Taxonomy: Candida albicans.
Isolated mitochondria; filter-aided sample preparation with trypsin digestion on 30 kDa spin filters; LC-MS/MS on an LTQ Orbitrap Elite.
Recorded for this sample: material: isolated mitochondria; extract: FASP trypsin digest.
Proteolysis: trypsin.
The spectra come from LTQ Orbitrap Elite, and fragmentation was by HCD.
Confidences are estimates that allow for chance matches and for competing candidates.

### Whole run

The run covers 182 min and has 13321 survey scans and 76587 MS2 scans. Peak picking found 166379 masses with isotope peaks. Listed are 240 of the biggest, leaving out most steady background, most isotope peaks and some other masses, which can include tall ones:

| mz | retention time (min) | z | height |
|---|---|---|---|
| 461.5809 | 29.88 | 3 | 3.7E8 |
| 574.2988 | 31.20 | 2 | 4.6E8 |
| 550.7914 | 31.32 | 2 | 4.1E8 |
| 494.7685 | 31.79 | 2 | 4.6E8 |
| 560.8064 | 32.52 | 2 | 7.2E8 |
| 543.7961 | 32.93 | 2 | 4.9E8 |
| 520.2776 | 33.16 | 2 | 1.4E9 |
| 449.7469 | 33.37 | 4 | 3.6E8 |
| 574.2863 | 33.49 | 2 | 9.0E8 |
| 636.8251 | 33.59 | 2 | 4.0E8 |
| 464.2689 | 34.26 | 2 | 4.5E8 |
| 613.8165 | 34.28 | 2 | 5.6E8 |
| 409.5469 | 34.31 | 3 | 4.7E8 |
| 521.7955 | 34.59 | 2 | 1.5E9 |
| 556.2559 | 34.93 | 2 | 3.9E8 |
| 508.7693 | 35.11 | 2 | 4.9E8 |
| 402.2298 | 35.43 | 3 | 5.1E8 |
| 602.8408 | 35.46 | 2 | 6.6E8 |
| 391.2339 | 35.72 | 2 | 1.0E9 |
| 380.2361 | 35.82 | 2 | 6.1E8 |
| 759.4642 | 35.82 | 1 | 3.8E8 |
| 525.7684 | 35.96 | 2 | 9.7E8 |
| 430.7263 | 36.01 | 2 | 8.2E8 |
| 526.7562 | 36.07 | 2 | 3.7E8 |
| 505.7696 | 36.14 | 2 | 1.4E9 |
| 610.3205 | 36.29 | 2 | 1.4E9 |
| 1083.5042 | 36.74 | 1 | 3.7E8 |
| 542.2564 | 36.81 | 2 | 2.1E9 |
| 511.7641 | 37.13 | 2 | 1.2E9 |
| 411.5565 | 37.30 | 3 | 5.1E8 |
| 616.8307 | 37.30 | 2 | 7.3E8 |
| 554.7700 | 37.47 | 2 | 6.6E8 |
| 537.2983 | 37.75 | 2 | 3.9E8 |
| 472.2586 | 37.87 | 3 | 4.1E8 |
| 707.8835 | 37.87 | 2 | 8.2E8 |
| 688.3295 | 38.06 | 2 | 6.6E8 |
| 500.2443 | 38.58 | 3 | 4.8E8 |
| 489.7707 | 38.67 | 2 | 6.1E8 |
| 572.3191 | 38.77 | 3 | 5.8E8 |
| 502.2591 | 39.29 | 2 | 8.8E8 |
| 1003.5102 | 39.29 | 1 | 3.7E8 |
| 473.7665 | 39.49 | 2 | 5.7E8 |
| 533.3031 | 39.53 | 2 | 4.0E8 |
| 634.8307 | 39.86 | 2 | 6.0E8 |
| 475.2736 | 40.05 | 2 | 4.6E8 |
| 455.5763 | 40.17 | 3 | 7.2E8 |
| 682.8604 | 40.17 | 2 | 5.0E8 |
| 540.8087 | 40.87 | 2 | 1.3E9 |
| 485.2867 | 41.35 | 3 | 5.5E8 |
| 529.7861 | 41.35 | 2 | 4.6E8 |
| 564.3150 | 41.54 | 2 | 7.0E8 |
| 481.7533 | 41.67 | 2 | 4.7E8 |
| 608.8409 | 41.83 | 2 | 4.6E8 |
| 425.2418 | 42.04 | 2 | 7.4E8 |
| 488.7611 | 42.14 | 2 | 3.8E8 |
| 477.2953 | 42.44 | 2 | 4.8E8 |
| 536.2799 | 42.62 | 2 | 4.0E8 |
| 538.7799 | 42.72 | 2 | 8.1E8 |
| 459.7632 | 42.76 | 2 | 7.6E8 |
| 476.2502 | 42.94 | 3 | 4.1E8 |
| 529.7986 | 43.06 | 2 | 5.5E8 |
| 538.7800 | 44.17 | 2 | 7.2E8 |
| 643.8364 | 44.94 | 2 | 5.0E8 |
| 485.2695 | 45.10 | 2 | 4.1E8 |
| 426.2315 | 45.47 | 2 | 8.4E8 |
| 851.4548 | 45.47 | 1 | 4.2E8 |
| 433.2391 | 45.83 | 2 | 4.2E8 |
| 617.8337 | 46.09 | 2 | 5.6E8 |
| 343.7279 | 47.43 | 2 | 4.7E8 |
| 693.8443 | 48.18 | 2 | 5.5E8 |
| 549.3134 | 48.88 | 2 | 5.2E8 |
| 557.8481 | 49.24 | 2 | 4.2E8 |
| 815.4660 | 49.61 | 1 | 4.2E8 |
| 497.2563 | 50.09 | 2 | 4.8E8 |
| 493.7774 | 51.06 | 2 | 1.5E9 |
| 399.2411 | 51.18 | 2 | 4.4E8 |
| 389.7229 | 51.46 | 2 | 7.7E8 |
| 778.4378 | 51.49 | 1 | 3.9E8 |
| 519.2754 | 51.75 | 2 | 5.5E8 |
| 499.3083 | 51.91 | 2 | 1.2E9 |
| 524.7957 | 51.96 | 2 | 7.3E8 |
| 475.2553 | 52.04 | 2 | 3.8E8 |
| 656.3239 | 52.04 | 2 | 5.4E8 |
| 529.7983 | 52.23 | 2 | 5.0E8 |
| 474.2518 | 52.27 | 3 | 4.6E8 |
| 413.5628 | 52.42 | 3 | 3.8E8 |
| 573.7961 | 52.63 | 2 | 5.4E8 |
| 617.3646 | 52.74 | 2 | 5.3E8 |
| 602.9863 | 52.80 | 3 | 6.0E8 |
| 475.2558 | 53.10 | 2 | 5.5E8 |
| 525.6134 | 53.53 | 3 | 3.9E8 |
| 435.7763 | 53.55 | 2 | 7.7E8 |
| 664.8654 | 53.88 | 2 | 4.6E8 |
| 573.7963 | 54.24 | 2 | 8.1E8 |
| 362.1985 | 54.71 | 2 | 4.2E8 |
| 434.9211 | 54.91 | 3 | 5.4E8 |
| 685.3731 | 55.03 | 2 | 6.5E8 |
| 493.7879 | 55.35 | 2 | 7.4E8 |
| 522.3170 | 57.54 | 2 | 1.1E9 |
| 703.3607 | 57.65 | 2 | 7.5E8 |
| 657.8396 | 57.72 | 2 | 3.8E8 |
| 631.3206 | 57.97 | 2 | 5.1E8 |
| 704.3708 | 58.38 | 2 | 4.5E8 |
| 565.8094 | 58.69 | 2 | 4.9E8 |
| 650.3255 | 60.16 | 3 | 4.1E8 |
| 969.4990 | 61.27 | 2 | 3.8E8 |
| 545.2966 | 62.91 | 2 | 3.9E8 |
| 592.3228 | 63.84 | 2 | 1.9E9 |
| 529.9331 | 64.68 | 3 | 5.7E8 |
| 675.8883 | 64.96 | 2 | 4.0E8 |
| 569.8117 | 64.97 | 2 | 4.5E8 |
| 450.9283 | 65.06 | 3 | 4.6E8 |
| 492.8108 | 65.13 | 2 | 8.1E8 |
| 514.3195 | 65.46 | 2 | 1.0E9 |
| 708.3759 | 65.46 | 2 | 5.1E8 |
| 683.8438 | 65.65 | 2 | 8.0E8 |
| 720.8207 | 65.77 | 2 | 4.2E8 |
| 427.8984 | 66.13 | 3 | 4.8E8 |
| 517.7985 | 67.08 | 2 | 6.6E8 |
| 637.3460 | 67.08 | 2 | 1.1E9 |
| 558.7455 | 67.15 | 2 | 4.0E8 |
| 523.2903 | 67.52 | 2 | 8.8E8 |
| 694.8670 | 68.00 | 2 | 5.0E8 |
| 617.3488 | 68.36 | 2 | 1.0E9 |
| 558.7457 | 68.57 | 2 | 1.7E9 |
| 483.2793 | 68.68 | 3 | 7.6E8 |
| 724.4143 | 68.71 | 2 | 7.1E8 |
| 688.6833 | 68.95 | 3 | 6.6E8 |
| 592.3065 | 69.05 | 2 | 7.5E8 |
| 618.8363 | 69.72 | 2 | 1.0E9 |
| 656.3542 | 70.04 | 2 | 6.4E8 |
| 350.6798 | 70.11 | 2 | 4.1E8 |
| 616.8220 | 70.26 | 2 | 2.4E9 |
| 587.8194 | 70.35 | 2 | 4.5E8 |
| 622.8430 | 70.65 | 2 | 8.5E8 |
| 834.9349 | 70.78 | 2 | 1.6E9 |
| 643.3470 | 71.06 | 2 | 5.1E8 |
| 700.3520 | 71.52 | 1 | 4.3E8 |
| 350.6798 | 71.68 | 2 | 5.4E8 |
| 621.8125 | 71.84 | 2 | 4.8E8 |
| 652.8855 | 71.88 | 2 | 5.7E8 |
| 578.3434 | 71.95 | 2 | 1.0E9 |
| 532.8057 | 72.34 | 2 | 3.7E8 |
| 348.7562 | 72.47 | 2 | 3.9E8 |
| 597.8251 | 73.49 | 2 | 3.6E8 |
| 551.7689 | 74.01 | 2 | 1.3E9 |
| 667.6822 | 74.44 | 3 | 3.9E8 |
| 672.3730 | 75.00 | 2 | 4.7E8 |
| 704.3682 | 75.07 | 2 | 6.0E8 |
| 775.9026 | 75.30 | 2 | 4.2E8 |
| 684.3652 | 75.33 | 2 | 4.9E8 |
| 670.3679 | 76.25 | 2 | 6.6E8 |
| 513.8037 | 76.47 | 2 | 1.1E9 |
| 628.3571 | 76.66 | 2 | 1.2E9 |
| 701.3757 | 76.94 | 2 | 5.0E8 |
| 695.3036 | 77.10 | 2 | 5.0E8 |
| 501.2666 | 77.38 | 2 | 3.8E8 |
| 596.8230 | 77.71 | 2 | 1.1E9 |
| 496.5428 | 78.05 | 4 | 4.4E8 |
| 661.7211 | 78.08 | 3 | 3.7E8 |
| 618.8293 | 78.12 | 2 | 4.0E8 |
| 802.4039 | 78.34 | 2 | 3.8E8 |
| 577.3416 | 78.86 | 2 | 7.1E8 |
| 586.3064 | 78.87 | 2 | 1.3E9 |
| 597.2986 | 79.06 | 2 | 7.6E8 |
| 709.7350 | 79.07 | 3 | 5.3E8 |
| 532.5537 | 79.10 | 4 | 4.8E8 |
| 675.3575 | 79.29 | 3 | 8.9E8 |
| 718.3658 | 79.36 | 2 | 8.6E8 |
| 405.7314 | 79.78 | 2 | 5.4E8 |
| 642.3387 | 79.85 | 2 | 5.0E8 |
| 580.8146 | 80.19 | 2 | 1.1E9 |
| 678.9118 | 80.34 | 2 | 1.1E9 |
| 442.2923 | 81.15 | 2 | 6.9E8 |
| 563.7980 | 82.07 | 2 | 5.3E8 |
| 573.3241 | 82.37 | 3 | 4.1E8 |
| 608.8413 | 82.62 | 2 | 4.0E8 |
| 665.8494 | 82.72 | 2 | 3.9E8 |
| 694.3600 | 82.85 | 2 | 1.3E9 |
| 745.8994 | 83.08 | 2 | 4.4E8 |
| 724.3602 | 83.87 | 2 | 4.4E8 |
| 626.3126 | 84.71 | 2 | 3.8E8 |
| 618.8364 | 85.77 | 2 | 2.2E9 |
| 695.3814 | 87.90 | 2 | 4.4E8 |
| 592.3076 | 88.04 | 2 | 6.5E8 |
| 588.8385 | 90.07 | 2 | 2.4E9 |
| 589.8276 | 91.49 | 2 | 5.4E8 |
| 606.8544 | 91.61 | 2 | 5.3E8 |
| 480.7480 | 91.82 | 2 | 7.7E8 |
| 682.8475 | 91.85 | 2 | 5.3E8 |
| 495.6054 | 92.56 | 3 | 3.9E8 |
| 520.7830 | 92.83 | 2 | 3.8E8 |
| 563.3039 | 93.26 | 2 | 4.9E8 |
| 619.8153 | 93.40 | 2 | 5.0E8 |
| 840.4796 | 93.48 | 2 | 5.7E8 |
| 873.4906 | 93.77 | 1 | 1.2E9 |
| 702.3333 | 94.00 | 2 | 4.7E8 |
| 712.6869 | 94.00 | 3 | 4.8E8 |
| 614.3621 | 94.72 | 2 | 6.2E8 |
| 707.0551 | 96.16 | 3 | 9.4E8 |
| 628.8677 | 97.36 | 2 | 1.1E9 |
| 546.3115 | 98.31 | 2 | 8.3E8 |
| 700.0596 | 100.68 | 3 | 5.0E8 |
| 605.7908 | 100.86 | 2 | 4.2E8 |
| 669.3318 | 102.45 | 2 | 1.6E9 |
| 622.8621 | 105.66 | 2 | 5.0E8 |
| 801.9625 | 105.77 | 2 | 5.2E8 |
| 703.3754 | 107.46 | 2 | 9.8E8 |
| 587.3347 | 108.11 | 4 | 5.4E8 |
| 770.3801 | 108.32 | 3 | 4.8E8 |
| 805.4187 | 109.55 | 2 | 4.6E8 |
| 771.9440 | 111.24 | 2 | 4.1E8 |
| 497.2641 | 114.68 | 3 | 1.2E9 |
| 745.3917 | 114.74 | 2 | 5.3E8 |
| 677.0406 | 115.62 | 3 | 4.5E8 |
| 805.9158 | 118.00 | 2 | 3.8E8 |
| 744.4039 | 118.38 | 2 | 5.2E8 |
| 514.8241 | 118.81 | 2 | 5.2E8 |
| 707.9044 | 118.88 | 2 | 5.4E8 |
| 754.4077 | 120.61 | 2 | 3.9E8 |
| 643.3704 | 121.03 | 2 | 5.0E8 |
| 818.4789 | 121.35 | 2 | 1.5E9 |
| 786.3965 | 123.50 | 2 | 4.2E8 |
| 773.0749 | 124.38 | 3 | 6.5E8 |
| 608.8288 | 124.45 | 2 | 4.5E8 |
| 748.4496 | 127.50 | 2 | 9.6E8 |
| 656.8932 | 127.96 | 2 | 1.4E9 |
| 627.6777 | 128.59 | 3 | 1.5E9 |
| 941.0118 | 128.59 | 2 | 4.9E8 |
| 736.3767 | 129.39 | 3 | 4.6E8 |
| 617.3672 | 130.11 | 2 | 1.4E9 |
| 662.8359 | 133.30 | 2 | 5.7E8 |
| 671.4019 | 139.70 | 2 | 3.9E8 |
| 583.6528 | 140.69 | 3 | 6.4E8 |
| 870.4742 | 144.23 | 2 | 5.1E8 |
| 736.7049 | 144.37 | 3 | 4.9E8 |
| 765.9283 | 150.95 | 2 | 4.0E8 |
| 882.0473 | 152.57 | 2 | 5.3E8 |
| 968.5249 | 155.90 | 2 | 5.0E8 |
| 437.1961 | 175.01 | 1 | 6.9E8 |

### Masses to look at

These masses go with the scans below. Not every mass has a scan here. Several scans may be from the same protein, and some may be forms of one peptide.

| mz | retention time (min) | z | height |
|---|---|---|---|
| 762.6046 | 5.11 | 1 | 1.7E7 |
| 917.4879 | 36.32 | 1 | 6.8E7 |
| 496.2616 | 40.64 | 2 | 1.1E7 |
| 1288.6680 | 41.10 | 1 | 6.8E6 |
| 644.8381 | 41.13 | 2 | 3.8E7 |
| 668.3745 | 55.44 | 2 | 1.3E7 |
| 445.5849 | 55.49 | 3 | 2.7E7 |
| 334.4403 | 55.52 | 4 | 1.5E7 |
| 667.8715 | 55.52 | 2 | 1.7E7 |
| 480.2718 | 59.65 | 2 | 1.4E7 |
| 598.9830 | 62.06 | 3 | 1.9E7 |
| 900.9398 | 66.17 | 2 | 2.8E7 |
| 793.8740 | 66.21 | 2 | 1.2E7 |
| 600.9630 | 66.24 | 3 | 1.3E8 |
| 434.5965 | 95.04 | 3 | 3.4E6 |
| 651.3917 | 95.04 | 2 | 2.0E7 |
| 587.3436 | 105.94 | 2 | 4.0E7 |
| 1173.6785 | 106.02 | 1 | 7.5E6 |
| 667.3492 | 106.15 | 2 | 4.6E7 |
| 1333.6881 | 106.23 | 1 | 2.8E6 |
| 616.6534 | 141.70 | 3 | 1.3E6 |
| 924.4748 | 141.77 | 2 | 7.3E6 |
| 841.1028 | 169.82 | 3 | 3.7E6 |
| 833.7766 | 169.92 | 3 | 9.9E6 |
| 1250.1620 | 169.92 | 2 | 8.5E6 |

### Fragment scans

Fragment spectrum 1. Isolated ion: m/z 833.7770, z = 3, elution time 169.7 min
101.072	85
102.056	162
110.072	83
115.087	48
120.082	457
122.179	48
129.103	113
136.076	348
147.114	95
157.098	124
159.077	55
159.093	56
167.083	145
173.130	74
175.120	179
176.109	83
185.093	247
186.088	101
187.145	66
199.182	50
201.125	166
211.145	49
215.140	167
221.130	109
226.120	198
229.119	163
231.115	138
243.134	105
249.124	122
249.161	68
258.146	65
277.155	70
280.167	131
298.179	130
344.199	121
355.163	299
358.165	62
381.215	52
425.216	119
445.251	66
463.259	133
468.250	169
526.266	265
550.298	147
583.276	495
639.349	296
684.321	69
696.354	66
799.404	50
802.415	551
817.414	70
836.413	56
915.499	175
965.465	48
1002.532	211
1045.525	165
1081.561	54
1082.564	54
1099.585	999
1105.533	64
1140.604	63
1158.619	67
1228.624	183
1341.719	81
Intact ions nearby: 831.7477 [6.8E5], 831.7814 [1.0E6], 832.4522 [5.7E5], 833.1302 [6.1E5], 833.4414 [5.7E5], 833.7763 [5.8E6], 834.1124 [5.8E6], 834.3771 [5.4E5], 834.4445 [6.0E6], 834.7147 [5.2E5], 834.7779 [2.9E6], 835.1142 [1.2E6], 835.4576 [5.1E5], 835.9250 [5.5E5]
Annotated peaks: 175.120: y1, 425.216: y3, 526.266: y4, 639.349: y5, 802.415: y6, 915.499: y7, 1002.532: y8, 1099.585: y9, 550.298: y9^2, 1228.624: y10, 1341.719: y11, 249.124: b2, 463.259: b4, 817.414: b7, 1045.525: b9, 1158.619: b10, 1082.564: y9-NH3, 231.115: b2-H2O, 344.199: b3-H2O, 445.251: b4-H2O, 799.404: b7-H2O, 1140.604: b10-H2O, 221.130: a2, 157.098: int PS-CO, 167.083: int PS-H2O, 173.130: int SI-CO, 185.093: int PS, 187.145: int TL-CO, 201.125: int SI, 215.140: int TL, 226.120: int PQ, 229.119: int ID, 243.134: int EI, 249.161: int IY-CO, 277.155: int IY, 280.167: int PSI-H2O, 298.179: int PSI, 355.163: int PQE, 358.165: int EID, 468.250: int PQEI, 583.276: int PQEID, 101.072: Imm-Q, 102.056: Imm-E, 120.082: Imm-F, 136.076: Imm-Y
Top hit: FTLTPQEIDILEPSIYLTSYR
Assignment confidence: 99%
Source protein: Mitochondrial 54S ribosomal protein YmL22 (CAALFM_C403410WA, A0A1D8PLT6)

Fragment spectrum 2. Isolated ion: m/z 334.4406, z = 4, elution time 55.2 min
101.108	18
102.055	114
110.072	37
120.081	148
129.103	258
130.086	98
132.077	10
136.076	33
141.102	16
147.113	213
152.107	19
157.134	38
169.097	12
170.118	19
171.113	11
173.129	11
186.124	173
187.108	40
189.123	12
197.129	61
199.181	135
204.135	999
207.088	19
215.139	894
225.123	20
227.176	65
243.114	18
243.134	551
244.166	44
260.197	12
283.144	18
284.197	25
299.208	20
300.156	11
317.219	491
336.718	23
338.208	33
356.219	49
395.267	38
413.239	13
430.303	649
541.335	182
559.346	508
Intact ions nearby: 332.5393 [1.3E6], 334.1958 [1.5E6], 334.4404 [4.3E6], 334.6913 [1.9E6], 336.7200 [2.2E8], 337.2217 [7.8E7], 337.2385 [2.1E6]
Annotated peaks: 147.113: y1, 129.103: y1-H2O, 130.086: y1-NH3, 157.134: a2, 101.108: Imm-K, 110.072: Imm-H, 120.081: Imm-F
Top hit: LAINQLHFNHK
Assignment confidence: 55%
Alternatives: IEKLGGSFENLK (prob. 10%); other (prob. 35%)
Source protein: Mitochondrial 54S ribosomal protein YmL22 (CAALFM_C403410WA, A0A1D8PLT6), if the peptide is right

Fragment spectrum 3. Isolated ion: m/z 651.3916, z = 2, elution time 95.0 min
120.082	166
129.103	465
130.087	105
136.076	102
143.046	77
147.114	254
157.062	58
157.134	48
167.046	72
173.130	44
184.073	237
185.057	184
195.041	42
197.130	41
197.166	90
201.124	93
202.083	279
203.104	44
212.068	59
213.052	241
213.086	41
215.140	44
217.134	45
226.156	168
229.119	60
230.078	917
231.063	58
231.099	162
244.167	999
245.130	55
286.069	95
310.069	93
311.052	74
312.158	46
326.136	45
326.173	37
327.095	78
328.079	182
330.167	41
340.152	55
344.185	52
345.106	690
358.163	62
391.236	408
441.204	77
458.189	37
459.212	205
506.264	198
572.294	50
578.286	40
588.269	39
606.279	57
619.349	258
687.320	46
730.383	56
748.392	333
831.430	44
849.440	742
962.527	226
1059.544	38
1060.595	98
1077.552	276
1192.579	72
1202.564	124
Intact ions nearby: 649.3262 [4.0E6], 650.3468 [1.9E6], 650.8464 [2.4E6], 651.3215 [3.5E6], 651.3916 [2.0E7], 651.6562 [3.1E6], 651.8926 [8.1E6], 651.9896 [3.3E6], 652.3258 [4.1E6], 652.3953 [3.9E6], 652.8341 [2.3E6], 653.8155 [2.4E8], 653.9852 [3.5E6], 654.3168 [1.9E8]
Annotated peaks: 147.114: y1, 1060.595: y9, 129.103: y1-H2O, 130.087: y1-NH3
Top hit: KISTELEQLLK
Assignment confidence: 60%
Alternatives: other (prob. 40%)
Source protein: Mitochondrial 54S ribosomal protein YmL22 (CAALFM_C403410WA, A0A1D8PLT6), if the peptide is right

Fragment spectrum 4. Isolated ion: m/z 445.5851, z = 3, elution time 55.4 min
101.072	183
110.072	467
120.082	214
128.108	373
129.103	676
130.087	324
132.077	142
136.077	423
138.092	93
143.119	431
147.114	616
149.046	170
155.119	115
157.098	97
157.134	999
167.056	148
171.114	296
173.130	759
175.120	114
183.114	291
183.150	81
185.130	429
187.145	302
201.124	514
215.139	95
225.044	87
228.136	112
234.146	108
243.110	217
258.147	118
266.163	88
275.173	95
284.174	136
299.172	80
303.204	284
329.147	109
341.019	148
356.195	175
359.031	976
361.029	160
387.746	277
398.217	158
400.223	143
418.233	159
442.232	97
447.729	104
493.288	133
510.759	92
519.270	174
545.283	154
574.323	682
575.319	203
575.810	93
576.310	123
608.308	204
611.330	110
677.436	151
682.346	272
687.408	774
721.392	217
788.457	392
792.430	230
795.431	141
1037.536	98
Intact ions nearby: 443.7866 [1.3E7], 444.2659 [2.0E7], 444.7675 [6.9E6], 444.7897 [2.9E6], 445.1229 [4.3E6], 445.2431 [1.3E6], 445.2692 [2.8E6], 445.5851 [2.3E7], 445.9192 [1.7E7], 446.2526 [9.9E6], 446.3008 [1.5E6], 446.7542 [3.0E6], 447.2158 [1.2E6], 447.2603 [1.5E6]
Annotated peaks: 147.114: y1, 284.174: y2, 398.217: y3, 545.283: y4, 682.346: y5, 795.431: y6, 1037.536: y8, 519.270: y8^2, 575.810: y9^2, 611.330: y10^2, 185.130: b2, 129.103: y1-H2O, 130.087: y1-NH3, 266.163: y2-H2O, 510.759: y8-NH3^2, 157.134: a2, 299.172: int AIN, 356.195: int INQ, 101.072: Imm-Q, 110.072: Imm-H, 120.082: Imm-F, 576.310: y9^2 iso1
Top hit: LAINQLHFNHK
Assignment confidence: 99%
Source protein: Mitochondrial 54S ribosomal protein YmL22 (CAALFM_C403410WA, A0A1D8PLT6)
Apparently also in the isolation window: VTLGVDGVK, charge 2, m/z 444.27; its peaks: 201.124: b2, 303.204: y3, 418.233: y4, 574.323: y6, 687.408: y7, 788.457: y8

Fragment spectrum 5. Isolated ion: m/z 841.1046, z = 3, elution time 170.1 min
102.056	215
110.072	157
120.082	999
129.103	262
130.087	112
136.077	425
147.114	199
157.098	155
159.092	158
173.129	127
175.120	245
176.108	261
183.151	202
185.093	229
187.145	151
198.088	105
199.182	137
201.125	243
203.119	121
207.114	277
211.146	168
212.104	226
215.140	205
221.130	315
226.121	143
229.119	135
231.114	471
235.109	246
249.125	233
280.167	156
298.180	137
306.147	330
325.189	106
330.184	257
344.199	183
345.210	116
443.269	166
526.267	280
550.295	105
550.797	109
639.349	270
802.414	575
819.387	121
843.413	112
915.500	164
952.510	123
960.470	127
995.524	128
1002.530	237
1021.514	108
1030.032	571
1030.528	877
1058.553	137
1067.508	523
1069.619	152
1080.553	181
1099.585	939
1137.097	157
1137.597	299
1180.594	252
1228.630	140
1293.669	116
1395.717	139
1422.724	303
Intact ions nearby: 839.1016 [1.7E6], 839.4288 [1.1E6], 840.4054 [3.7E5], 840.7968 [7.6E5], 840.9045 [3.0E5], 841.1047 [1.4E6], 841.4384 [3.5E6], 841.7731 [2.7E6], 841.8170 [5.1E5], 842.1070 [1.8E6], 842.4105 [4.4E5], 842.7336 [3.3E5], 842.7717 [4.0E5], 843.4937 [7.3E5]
Compared with scan 1, the neutral mass is about 21.98 Da heavier. The peaks in common include scan 1's y4, y5, y6, y7, y8, y9, y9^2 and y10. Moved by the same mass: that scan's b9 to 1067.508, b10 to 1180.594.
Annotated peaks: 175.120: y1, 526.267: y4, 639.349: y5, 802.414: y6, 915.500: y7, 1002.530: y8, 1099.585: y9, 550.295: y9^2, 1228.630: y10, 1030.032: y17^2, 1080.553: y18^2, 1137.097: y19^2, 249.125: b2, 1067.508: b9, 1180.594: b10, 1293.669: b11, 1422.724: b12, 1021.514: y17-NH3^2, 231.114: b2-H2O, 344.199: b3-H2O, 221.130: a2, 157.098: int PS-CO, 173.129: int SI-CO, 185.093: int PS, 187.145: int TL-CO, 201.125: int SI, 215.140: int TL, 226.121: int PQ, 229.119: int ID, 280.167: int PSI-H2O, 298.180: int PSI, 102.056: Imm-E, 120.082: Imm-F, 136.077: Imm-Y, 550.797: y9^2 iso1, 1030.528: y17^2 iso1, 1137.597: y19^2 iso1
Top hit: FTLTPQEIDILEPSIYLTSYR, carrying a sodium ion in place of a proton (+21.982 Da) at an undetermined site
Assignment confidence: 90%
Source protein: Mitochondrial 54S ribosomal protein YmL22 (CAALFM_C403410WA, A0A1D8PLT6)

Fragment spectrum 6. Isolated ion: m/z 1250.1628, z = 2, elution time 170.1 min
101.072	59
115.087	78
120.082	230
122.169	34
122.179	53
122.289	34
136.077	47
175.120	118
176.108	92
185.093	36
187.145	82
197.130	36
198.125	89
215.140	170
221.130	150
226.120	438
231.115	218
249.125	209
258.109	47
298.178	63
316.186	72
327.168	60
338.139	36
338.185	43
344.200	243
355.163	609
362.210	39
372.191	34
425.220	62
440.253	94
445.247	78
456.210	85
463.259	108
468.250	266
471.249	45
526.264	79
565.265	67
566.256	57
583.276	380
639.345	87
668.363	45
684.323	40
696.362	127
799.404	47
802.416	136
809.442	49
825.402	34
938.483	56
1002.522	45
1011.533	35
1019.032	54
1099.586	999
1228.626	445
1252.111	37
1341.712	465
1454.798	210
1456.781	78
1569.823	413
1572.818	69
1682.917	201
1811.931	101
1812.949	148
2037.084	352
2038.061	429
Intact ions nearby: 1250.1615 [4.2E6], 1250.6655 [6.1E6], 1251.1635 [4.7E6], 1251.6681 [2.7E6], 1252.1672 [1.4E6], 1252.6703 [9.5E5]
The same neutral mass as scan 1, at another charge and at about the same time. Recurring here: scan 1's y3, y4, y5, y6, y8, y9, y10 and y11.
Annotated peaks: 175.120: y1, 338.185: y2, 425.220: y3, 526.264: y4, 639.345: y5, 802.416: y6, 1002.522: y8, 1099.586: y9, 1228.626: y10, 1341.712: y11, 1454.798: y12, 1569.823: y13, 1682.917: y14, 2037.084: y17, 1019.032: y17^2, 249.125: b2, 362.210: b3, 463.259: b4, 231.115: b2-H2O, 344.200: b3-H2O, 445.247: b4-H2O, 799.404: b7-H2O, 221.130: a2, 185.093: int PS, 187.145: int TL-CO, 197.130: int TL-H2O, 198.125: int PQ-CO, 215.140: int TL, 226.120: int PQ, 258.109: int QE, 298.178: int PSI, 316.186: int TLT, 327.168: int TPQ, 355.163: int PQE, 440.253: int LTPQ, 456.210: int TPQE, 468.250: int PQEI, 471.249: int EIDI, 583.276: int PQEID, 696.362: int PQEIDI, 101.072: Imm-Q, 120.082: Imm-F, 136.077: Imm-Y
Top hit: FTLTPQEIDILEPSIYLTSYR
Assignment confidence: 99%
Source protein: Mitochondrial 54S ribosomal protein YmL22 (CAALFM_C403410WA, A0A1D8PLT6)

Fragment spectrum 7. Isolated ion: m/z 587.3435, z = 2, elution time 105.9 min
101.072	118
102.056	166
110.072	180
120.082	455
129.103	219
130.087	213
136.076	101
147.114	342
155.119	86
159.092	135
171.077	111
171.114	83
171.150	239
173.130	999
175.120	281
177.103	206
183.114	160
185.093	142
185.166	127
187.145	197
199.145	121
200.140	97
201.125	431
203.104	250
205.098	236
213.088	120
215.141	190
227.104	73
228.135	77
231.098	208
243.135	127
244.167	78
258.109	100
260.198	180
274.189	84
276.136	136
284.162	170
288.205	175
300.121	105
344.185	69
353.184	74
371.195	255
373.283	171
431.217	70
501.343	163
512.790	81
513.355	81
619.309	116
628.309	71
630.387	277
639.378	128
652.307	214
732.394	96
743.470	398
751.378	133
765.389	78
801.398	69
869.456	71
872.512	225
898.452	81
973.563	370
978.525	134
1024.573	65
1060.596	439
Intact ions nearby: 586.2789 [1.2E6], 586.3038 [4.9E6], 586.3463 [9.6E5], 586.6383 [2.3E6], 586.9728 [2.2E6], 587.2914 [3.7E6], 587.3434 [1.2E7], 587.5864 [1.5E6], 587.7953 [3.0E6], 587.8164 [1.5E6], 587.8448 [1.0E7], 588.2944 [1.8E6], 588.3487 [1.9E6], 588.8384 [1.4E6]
Annotated peaks: 147.114: y1, 260.198: y2, 373.283: y3, 501.343: y4, 630.387: y5, 743.470: y6, 872.512: y7, 973.563: y8, 1060.596: y9, 201.125: b2, 431.217: b4, 801.398: b7, 129.103: y1-H2O, 130.087: y1-NH3, 183.114: b2-H2O, 284.162: b3-H2O, 173.130: a2, 203.104: int TE-CO, 213.088: int TE-H2O, 215.141: int EL-CO, 231.098: int TE, 243.135: int EL, 258.109: int EQ, 344.185: int TEL, 353.184: int LEQ-H2O, 371.195: int LEQ, 101.072: Imm-Q, 102.056: Imm-E
Top hit: ISTELEQLLK
Assignment confidence: 99%
Source protein: Mitochondrial 54S ribosomal protein YmL22 (CAALFM_C403410WA, A0A1D8PLT6)

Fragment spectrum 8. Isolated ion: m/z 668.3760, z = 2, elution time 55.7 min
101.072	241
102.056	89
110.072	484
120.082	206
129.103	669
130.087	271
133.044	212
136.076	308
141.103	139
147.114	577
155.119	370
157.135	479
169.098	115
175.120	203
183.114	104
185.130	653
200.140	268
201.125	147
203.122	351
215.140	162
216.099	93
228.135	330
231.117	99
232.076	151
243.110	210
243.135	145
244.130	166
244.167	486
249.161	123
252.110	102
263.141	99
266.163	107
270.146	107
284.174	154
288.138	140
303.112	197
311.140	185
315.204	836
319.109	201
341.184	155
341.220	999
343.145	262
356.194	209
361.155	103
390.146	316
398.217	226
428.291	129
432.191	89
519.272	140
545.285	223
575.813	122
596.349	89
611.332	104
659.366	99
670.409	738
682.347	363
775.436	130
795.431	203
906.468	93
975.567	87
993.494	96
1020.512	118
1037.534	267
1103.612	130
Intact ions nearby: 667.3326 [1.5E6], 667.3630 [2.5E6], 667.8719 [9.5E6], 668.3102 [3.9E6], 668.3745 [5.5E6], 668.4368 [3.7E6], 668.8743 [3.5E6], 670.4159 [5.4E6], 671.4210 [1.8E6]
Annotated peaks: 147.114: y1, 284.174: y2, 398.217: y3, 545.285: y4, 682.347: y5, 795.431: y6, 1037.534: y8, 519.272: y8^2, 575.813: y9^2, 611.332: y10^2, 185.130: b2, 129.103: y1-H2O, 130.087: y1-NH3, 266.163: y2-H2O, 906.468: y7-NH3, 1020.512: y8-NH3, 157.135: a2, 659.366: parent-NH3^2, 356.194: int INQ, 101.072: Imm-Q, 110.072: Imm-H, 120.082: Imm-F
Top hit: LAINQLHFNHK at M+1
Assignment confidence: 99%
Source protein: Mitochondrial 54S ribosomal protein YmL22 (CAALFM_C403410WA, A0A1D8PLT6)

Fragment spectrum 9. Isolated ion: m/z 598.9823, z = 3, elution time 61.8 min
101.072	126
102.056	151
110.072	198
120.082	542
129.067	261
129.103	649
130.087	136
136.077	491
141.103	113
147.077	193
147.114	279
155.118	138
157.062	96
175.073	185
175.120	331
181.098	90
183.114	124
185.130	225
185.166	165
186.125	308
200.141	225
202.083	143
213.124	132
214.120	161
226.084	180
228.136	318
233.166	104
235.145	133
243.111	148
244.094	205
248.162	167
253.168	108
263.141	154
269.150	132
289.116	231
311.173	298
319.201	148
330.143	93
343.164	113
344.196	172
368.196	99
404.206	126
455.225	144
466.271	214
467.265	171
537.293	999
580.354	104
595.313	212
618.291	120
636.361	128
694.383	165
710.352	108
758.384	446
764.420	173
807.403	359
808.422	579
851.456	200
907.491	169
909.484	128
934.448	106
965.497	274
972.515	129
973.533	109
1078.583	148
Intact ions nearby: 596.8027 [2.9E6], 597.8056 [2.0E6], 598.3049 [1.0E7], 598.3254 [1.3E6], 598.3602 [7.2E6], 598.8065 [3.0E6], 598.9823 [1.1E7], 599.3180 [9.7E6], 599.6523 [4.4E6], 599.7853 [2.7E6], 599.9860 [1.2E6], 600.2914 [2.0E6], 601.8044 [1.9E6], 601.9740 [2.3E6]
Annotated peaks: no ion series assigned
Top hit: no confident match

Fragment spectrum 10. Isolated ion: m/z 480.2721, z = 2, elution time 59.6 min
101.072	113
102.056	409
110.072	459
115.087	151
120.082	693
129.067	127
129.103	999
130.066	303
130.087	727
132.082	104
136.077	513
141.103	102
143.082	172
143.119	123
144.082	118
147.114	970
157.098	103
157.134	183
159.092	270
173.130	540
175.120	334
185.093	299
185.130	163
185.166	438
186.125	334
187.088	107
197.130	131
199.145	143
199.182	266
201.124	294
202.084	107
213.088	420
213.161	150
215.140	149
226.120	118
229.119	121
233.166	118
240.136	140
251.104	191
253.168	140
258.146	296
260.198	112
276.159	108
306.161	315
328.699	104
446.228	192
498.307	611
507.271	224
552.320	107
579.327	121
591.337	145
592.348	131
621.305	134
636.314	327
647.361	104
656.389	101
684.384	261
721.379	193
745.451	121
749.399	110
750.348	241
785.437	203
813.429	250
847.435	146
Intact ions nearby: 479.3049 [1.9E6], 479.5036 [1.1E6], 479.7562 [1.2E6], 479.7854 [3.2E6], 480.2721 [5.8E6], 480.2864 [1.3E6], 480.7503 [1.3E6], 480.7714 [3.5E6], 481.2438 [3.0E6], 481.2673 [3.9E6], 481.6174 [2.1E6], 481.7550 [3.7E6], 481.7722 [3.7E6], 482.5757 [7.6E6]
Annotated peaks: 147.114: y1, 276.159: y2, 498.307: b4, 684.384: b5, 813.429: b6, 129.103: y1-H2O, 130.087: y1-NH3, 258.146: y2-H2O, 253.168: b2-NH3, 656.389: a5, 785.437: a6, 102.056: Imm-E, 159.092: Imm-W
Top hit: LRLDWEK
Assignment confidence: 75%
Alternatives: other (prob. 25%)
Source protein: Mitochondrial 54S ribosomal protein YmL22 (CAALFM_C403410WA, A0A1D8PLT6), if the peptide is right

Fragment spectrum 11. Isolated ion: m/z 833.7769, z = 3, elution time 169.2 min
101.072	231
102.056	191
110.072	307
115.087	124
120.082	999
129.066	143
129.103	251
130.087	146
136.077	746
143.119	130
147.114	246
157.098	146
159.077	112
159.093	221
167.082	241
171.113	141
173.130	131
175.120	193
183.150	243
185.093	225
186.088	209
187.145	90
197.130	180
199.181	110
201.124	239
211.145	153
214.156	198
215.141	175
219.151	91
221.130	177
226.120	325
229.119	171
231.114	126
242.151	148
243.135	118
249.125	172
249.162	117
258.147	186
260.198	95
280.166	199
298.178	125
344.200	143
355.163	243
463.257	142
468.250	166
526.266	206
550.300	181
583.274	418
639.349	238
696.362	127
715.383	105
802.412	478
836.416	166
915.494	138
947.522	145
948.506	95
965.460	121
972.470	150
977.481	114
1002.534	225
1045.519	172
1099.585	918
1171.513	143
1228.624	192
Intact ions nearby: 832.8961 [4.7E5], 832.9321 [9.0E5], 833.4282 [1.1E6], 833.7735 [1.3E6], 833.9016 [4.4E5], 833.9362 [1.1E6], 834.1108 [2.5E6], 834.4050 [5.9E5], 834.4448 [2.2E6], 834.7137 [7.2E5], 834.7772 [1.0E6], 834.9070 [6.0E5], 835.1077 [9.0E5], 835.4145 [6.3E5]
Same precursor as scan 1. Recurring here: scan 1's y4, y5, y6, y7, y8, y9, y9^2 and y10.
Annotated peaks: 175.120: y1, 526.266: y4, 639.349: y5, 802.412: y6, 915.494: y7, 1002.534: y8, 1099.585: y9, 550.300: y9^2, 1228.624: y10, 249.125: b2, 463.257: b4, 1045.519: b9, 231.114: b2-H2O, 344.200: b3-H2O, 221.130: a2, 157.098: int PS-CO, 167.082: int PS-H2O, 173.130: int SI-CO, 185.093: int PS, 187.145: int TL-CO, 197.130: int TL-H2O, 201.124: int SI, 215.141: int TL, 226.120: int PQ, 229.119: int ID, 243.135: int EI, 280.166: int PSI-H2O, 298.178: int PSI, 355.163: int PQE, 468.250: int PQEI, 583.274: int PQEID, 696.362: int PQEIDI, 101.072: Imm-Q, 102.056: Imm-E, 120.082: Imm-F, 136.077: Imm-Y
Top hit: FTLTPQEIDILEPSIYLTSYR
Assignment confidence: 99%
Source protein: Mitochondrial 54S ribosomal protein YmL22 (CAALFM_C403410WA, A0A1D8PLT6)

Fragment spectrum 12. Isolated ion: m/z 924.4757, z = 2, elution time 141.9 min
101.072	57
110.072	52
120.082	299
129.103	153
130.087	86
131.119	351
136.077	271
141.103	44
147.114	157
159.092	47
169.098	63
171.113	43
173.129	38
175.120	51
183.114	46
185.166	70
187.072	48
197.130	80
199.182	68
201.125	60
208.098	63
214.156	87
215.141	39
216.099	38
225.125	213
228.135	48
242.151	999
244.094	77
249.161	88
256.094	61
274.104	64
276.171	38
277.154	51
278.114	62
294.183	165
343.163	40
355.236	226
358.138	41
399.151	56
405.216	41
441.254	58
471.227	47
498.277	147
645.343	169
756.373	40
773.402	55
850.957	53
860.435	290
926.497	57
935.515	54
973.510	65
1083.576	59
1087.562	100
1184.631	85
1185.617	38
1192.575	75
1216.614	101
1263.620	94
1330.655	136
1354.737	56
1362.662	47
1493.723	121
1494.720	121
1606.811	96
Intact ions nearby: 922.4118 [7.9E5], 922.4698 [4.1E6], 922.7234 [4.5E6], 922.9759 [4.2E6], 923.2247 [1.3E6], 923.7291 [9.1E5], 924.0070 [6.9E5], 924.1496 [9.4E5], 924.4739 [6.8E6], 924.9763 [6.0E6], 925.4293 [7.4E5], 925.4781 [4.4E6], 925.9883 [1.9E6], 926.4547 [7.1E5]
Annotated peaks: 147.114: y1, 294.183: y2, 441.254: y3, 498.277: y4, 645.343: y5, 773.402: y6, 860.435: y7, 973.510: y8, 1087.562: y9, 1216.614: y10, 1330.655: y11, 1493.723: y12, 1606.811: y13, 242.151: b2, 355.236: b3, 129.103: y1-H2O, 130.087: y1-NH3, 276.171: y2-H2O, 277.154: y2-NH3, 756.373: y6-NH3, 225.125: b2-NH3, 214.156: a2, 173.129: int IS-CO, 183.114: int IS-H2O, 201.125: int IS, 216.099: int SQ, 228.135: int NI, 244.094: int NE, 278.114: int YN, 358.138: int NEN, 405.216: int QLY, 101.072: Imm-Q, 120.082: Imm-F, 136.077: Imm-Y, 1494.720: y12 iso1
Top hit: LQLYNENISQFGFFK
Assignment confidence: 99%
Source protein: Mitochondrial 54S ribosomal protein YmL22 (CAALFM_C403410WA, A0A1D8PLT6)

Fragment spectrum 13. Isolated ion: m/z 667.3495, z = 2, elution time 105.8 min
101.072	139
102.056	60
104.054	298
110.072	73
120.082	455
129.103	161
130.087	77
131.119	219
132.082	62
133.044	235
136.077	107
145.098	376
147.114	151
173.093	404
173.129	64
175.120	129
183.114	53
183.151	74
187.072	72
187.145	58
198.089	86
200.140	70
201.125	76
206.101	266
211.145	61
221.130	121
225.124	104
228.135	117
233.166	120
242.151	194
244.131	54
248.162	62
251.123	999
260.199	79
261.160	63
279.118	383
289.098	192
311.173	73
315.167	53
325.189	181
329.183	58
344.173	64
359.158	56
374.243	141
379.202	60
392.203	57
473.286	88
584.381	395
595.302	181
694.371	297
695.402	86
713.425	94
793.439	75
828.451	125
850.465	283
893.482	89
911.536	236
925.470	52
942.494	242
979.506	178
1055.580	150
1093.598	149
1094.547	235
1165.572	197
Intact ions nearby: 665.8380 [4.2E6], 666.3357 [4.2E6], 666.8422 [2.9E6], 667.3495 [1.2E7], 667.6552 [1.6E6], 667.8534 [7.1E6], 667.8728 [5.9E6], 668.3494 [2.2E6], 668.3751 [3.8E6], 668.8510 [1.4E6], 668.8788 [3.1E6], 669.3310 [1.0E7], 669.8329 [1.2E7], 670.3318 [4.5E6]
Annotated peaks: 147.114: y1, 260.199: y2, 374.243: y3, 584.381: y5, 713.425: y6, 828.451: y7, 942.494: y8, 1055.580: y9, 279.118: b2, 392.203: b3, 129.103: y1-H2O, 130.087: y1-NH3, 925.470: y8-NH3, 251.123: a2, 325.189: int PLN, 102.056: Imm-E, 104.054: Imm-M, 120.082: Imm-F
Top hit: MFLNDEPLNLK
Assignment confidence: 99%
Source protein: Mitochondrial 54S ribosomal protein YmL22 (CAALFM_C403410WA, A0A1D8PLT6)

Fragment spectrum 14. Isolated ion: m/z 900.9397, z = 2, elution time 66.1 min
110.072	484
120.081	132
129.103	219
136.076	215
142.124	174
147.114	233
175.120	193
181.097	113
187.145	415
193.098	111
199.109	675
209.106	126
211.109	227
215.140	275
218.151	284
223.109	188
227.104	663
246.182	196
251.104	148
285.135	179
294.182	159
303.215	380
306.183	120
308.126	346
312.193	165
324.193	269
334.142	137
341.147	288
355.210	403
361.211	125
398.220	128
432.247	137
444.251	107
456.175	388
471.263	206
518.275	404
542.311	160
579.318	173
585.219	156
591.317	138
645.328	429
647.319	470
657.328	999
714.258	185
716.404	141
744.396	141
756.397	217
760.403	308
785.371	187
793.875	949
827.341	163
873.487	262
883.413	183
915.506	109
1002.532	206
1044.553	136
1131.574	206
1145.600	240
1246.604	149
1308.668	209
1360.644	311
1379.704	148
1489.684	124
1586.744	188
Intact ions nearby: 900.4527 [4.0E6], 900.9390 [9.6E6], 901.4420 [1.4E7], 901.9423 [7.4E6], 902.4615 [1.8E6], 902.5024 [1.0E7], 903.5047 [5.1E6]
Annotated peaks: 147.114: y1, 218.151: y2, 355.210: y3, 518.275: y4, 647.319: y5, 760.403: y6, 873.487: y7, 1002.532: y8, 1131.574: y9, 1246.604: y10, 1360.644: y11, 1489.684: y12, 1586.744: y13, 793.875: y13^2, 215.140: b2, 312.193: b3, 129.103: y1-H2O, 294.182: b3-H2O, 187.145: a2, 341.147: int PEN, 456.175: int PEND, 585.219: int PENDE, 714.258: int PENDEE, 110.072: Imm-H, 136.076: Imm-Y
Top hit: ITPENDEELIEYHAK
Assignment confidence: 99%
Source protein: Mitochondrial 54S ribosomal protein YmL22 (CAALFM_C403410WA, A0A1D8PLT6)

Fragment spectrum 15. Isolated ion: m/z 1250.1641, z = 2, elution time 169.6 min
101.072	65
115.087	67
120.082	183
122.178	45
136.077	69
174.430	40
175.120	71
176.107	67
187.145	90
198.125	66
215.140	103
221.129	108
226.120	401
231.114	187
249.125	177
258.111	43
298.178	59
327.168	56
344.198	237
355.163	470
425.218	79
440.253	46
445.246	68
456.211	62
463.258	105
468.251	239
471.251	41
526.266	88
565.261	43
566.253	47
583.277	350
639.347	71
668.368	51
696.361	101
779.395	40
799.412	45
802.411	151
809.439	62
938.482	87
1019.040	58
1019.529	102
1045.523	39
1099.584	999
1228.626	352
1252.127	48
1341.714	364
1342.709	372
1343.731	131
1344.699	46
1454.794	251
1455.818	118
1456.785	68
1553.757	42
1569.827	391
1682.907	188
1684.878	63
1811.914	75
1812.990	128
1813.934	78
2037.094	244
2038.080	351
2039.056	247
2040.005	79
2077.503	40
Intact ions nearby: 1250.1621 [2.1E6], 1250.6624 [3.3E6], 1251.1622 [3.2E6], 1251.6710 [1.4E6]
The same precursor as scan 6. The peaks in common include scan 6's y9, y10, y11, y12, y13, y14, y17 and y17^2.
Annotated peaks: 175.120: y1, 425.218: y3, 526.266: y4, 639.347: y5, 802.411: y6, 1099.584: y9, 1228.626: y10, 1341.714: y11, 1454.794: y12, 1569.827: y13, 1682.907: y14, 2037.094: y17, 1019.040: y17^2, 249.125: b2, 463.258: b4, 1045.523: b9, 231.114: b2-H2O, 344.198: b3-H2O, 445.246: b4-H2O, 799.412: b7-H2O, 221.129: a2, 187.145: int TL-CO, 198.125: int PQ-CO, 215.140: int TL, 226.120: int PQ, 258.111: int QE, 298.178: int PSI, 327.168: int TPQ, 355.163: int PQE, 440.253: int LTPQ, 456.211: int TPQE, 468.251: int PQEI, 471.251: int EIDI, 583.277: int PQEID, 696.361: int PQEIDI, 101.072: Imm-Q, 120.082: Imm-F, 136.077: Imm-Y, 1342.709: y11 iso1, 2038.080: y17 iso1
Top hit: FTLTPQEIDILEPSIYLTSYR
Assignment confidence: 99%
Source protein: Mitochondrial 54S ribosomal protein YmL22 (CAALFM_C403410WA, A0A1D8PLT6)

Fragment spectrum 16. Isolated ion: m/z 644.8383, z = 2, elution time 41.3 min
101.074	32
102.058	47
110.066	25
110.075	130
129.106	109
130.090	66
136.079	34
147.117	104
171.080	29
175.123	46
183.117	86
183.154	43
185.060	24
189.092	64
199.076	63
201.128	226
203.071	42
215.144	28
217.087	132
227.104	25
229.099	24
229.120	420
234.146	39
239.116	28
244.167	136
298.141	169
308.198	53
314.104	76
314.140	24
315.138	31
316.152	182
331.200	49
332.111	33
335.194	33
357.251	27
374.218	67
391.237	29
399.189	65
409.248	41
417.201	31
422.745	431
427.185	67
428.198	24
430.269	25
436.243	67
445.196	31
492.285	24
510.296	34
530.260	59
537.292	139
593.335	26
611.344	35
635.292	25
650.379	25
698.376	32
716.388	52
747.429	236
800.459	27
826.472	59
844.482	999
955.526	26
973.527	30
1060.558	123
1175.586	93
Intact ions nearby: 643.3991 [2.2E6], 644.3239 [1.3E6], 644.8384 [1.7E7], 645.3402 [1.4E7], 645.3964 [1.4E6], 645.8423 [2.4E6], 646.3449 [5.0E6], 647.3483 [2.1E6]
Annotated peaks: 234.146: y2, 335.194: y3, 436.243: y4, 537.292: y5, 650.379: y6, 747.429: y7, 374.218: y7^2, 844.482: y8, 422.745: y8^2, 973.527: y9, 1060.558: y10, 1175.586: y11, 229.120: b2, 316.152: b3, 445.196: b4, 826.472: y8-H2O, 298.141: b3-H2O, 427.185: b4-H2O, 417.201: a4, 227.104: int EP, 308.198: int PPI, 332.111: int DSE, 409.248: int PPIT, 510.296: int PPITT, 611.344: int PPITTT
Top hit: IDSEPPITTTSK
Assignment confidence: 99%
Source protein: Mitochondrial 54S ribosomal protein YmL22 (CAALFM_C403410WA, A0A1D8PLT6)

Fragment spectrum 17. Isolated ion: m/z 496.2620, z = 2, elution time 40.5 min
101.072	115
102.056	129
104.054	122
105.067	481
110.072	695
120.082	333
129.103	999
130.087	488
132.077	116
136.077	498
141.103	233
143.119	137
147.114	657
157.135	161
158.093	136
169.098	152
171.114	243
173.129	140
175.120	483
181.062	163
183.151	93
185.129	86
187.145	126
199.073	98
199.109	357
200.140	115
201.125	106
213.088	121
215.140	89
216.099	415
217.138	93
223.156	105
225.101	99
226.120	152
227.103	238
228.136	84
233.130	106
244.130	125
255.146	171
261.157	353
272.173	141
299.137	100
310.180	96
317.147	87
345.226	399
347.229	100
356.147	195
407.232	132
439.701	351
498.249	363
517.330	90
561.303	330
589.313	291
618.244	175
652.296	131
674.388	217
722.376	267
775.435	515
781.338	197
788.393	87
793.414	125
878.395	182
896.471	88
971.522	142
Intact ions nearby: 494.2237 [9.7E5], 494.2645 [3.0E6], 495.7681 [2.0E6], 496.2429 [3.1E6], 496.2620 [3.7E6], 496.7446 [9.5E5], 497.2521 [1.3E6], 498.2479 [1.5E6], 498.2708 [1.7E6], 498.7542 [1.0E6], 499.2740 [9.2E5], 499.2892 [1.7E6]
Annotated peaks: 147.114: y1, 347.229: y3, 722.376: y6, 793.414: y7, 199.109: b2, 129.103: y1-H2O, 130.087: y1-NH3, 171.114: a2, 136.077: Imm-Y
Top hit: TPAPDYSIK
Assignment confidence: 99%
Source protein: Peptidase M24 domain-containing protein (CAALFM_C702100WA, A0A1D8PR11)

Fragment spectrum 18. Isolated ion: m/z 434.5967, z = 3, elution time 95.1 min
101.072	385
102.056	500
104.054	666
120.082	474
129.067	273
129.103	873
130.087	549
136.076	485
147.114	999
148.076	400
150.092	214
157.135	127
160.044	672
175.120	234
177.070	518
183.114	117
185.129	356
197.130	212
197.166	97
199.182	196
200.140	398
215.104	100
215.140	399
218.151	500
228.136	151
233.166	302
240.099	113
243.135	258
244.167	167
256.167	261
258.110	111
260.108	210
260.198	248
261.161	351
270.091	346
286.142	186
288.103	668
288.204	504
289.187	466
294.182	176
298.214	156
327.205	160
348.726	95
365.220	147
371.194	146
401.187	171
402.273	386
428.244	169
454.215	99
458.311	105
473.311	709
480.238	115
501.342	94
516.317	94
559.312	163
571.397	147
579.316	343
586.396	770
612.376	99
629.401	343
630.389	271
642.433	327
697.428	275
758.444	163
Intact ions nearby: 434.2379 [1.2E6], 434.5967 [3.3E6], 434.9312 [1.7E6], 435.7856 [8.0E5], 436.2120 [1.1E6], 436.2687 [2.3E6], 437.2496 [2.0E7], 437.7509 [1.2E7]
Relative to scan 7, the neutral mass is about 128.10 Da heavier. Shared peaks include that scan's y1, y2, y4 and y5. Moved by the same mass: scan 7's b4 to 559.312 (b5 here).
Annotated peaks: 147.114: y1, 260.198: y2, 501.342: y4, 630.389: y5, 559.312: b5, 129.103: y1-H2O, 130.087: y1-NH3, 612.376: y5-H2O, 428.244: y7-NH3^2, 101.072: Imm-Q, 102.056: Imm-E
Top hit: KISTELEQLLK
Assignment confidence: 90%
Source protein: Mitochondrial 54S ribosomal protein YmL22 (CAALFM_C403410WA, A0A1D8PLT6)

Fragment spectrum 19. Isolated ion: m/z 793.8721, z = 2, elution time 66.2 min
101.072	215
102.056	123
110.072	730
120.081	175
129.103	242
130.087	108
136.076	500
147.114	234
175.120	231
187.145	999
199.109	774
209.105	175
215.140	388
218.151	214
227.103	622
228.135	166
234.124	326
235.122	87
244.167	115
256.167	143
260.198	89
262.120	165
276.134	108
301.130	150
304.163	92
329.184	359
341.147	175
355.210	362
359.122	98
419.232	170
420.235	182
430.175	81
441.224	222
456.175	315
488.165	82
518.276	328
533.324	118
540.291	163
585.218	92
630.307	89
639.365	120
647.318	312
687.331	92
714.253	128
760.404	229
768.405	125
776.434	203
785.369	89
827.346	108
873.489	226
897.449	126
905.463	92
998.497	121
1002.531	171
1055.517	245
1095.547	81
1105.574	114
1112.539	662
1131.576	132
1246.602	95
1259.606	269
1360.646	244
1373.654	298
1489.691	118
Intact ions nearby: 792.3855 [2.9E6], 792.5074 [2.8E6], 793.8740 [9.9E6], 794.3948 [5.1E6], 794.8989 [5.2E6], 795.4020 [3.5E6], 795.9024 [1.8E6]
Compared with scan 14, this peptide measures about 214.14 Da lighter. The peaks in common include scan 14's y5, y6, y7, y8, y9, y10, y11 and y12.
Annotated peaks: 147.114: y1, 218.151: y2, 355.210: y3, 518.276: y4, 647.318: y5, 760.404: y6, 873.489: y7, 1002.531: y8, 1131.576: y9, 1246.602: y10, 1360.646: y11, 1489.691: y12, 227.103: b2, 341.147: b3, 456.175: b4, 585.218: b5, 827.346: b7, 129.103: y1-H2O, 130.087: y1-NH3, 199.109: a2, 785.369: parent-NH3^2, 209.105: int HA, 301.130: int YH, 359.122: int END, 430.175: int EYH, 488.165: int ENDE, 102.056: Imm-E, 110.072: Imm-H, 136.076: Imm-Y
Top hit: PENDEELIEYHAK
Assignment confidence: 99%
Source protein: Mitochondrial 54S ribosomal protein YmL22 (CAALFM_C403410WA, A0A1D8PLT6)

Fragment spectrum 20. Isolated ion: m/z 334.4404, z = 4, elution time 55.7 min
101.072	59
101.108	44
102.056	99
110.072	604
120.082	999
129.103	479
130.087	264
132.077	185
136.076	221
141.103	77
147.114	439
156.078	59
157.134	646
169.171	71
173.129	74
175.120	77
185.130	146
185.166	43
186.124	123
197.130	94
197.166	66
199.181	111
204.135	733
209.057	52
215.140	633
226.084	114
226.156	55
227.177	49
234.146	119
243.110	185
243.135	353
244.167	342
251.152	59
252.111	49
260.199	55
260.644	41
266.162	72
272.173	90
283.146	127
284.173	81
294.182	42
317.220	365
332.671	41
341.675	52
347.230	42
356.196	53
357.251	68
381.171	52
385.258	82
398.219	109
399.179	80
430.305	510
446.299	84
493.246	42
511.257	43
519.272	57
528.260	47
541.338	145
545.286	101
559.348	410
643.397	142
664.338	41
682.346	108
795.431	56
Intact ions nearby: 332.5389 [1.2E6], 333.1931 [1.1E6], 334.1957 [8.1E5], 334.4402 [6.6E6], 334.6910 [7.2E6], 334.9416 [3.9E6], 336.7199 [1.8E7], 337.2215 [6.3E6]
Same neutral mass as scan 4, in a different charge state and at about the same time. Shared peaks include that scan's b2, y1, y2, y3, y4, y5, y6 and y8^2.
Annotated peaks: 147.114: y1, 284.173: y2, 398.219: y3, 545.286: y4, 682.346: y5, 341.675: y5^2, 795.431: y6, 519.272: y8^2, 185.130: b2, 129.103: y1-H2O, 130.087: y1-NH3, 266.162: y2-H2O, 528.260: y4-NH3, 157.134: a2, 356.196: int INQ, 399.179: int HFN, 101.072: Imm-Q, 101.108: Imm-K, 110.072: Imm-H, 120.082: Imm-F
Top hit: LAINQLHFNHK
Assignment confidence: 99%
Source protein: Mitochondrial 54S ribosomal protein YmL22 (CAALFM_C403410WA, A0A1D8PLT6)

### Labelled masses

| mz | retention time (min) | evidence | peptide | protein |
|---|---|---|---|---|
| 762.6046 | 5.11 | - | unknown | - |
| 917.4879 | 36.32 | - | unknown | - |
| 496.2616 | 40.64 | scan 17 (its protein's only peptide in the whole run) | TPAPDYSIK | Peptidase M24 domain-containing protein (A0A1D8PR11) (rests on one peptide) |
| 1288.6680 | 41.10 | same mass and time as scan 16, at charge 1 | IDSEPPITTTSK | Mitochondrial 54S ribosomal protein YmL22 (A0A1D8PLT6) |
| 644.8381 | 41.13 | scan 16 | IDSEPPITTTSK | Mitochondrial 54S ribosomal protein YmL22 (A0A1D8PLT6) |
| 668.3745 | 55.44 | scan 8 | LAINQLHFNHK at M+1 | Mitochondrial 54S ribosomal protein YmL22 (A0A1D8PLT6) |
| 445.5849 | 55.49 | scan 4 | LAINQLHFNHK | Mitochondrial 54S ribosomal protein YmL22 (A0A1D8PLT6) |
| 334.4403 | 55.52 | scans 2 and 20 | LAINQLHFNHK | Mitochondrial 54S ribosomal protein YmL22 (A0A1D8PLT6) |
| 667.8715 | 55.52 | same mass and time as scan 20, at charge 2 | LAINQLHFNHK | Mitochondrial 54S ribosomal protein YmL22 (A0A1D8PLT6) |
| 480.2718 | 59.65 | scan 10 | LRLDWEK (uncertain) | Mitochondrial 54S ribosomal protein YmL22 (A0A1D8PLT6), if the peptide is right |
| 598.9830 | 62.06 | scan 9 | unknown | - |
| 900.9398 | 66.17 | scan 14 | ITPENDEELIEYHAK | Mitochondrial 54S ribosomal protein YmL22 (A0A1D8PLT6) |
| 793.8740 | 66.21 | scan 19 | PENDEELIEYHAK | Mitochondrial 54S ribosomal protein YmL22 (A0A1D8PLT6) |
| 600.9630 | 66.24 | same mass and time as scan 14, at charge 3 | ITPENDEELIEYHAK | Mitochondrial 54S ribosomal protein YmL22 (A0A1D8PLT6) |
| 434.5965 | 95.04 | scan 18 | KISTELEQLLK | Mitochondrial 54S ribosomal protein YmL22 (A0A1D8PLT6) |
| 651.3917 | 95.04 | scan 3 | KISTELEQLLK (uncertain) | Mitochondrial 54S ribosomal protein YmL22 (A0A1D8PLT6), if the peptide is right |
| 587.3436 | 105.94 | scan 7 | ISTELEQLLK | Mitochondrial 54S ribosomal protein YmL22 (A0A1D8PLT6) |
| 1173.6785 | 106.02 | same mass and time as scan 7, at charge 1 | ISTELEQLLK | Mitochondrial 54S ribosomal protein YmL22 (A0A1D8PLT6) |
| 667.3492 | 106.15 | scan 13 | MFLNDEPLNLK | Mitochondrial 54S ribosomal protein YmL22 (A0A1D8PLT6) |
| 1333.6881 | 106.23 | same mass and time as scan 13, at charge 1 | MFLNDEPLNLK | Mitochondrial 54S ribosomal protein YmL22 (A0A1D8PLT6) |
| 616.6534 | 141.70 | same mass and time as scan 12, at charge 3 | LQLYNENISQFGFFK | Mitochondrial 54S ribosomal protein YmL22 (A0A1D8PLT6) |
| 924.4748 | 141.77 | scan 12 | LQLYNENISQFGFFK | Mitochondrial 54S ribosomal protein YmL22 (A0A1D8PLT6) |
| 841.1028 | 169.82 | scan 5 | FTLTPQEIDILEPSIYLTSYR, carrying a sodium ion in place of a proton (+21.982 Da) at an undetermined site | Mitochondrial 54S ribosomal protein YmL22 (A0A1D8PLT6) |
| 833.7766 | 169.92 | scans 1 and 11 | FTLTPQEIDILEPSIYLTSYR | Mitochondrial 54S ribosomal protein YmL22 (A0A1D8PLT6) |
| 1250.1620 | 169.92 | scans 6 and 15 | FTLTPQEIDILEPSIYLTSYR | Mitochondrial 54S ribosomal protein YmL22 (A0A1D8PLT6) |

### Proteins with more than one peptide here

- Scans 1, 4, 5, 6, 7, 8, 11, 12, 13, 14, 15, 16, 18, 19 and 20: 9 peptides of Mitochondrial 54S ribosomal protein YmL22 (CAALFM_C403410WA, A0A1D8PLT6). These scans cover residues 45-56, 72-86, 104-118, 132-152, 174-195 and 274-284 of its 291 residues. Scans 2, 3 and 10 may belong here too.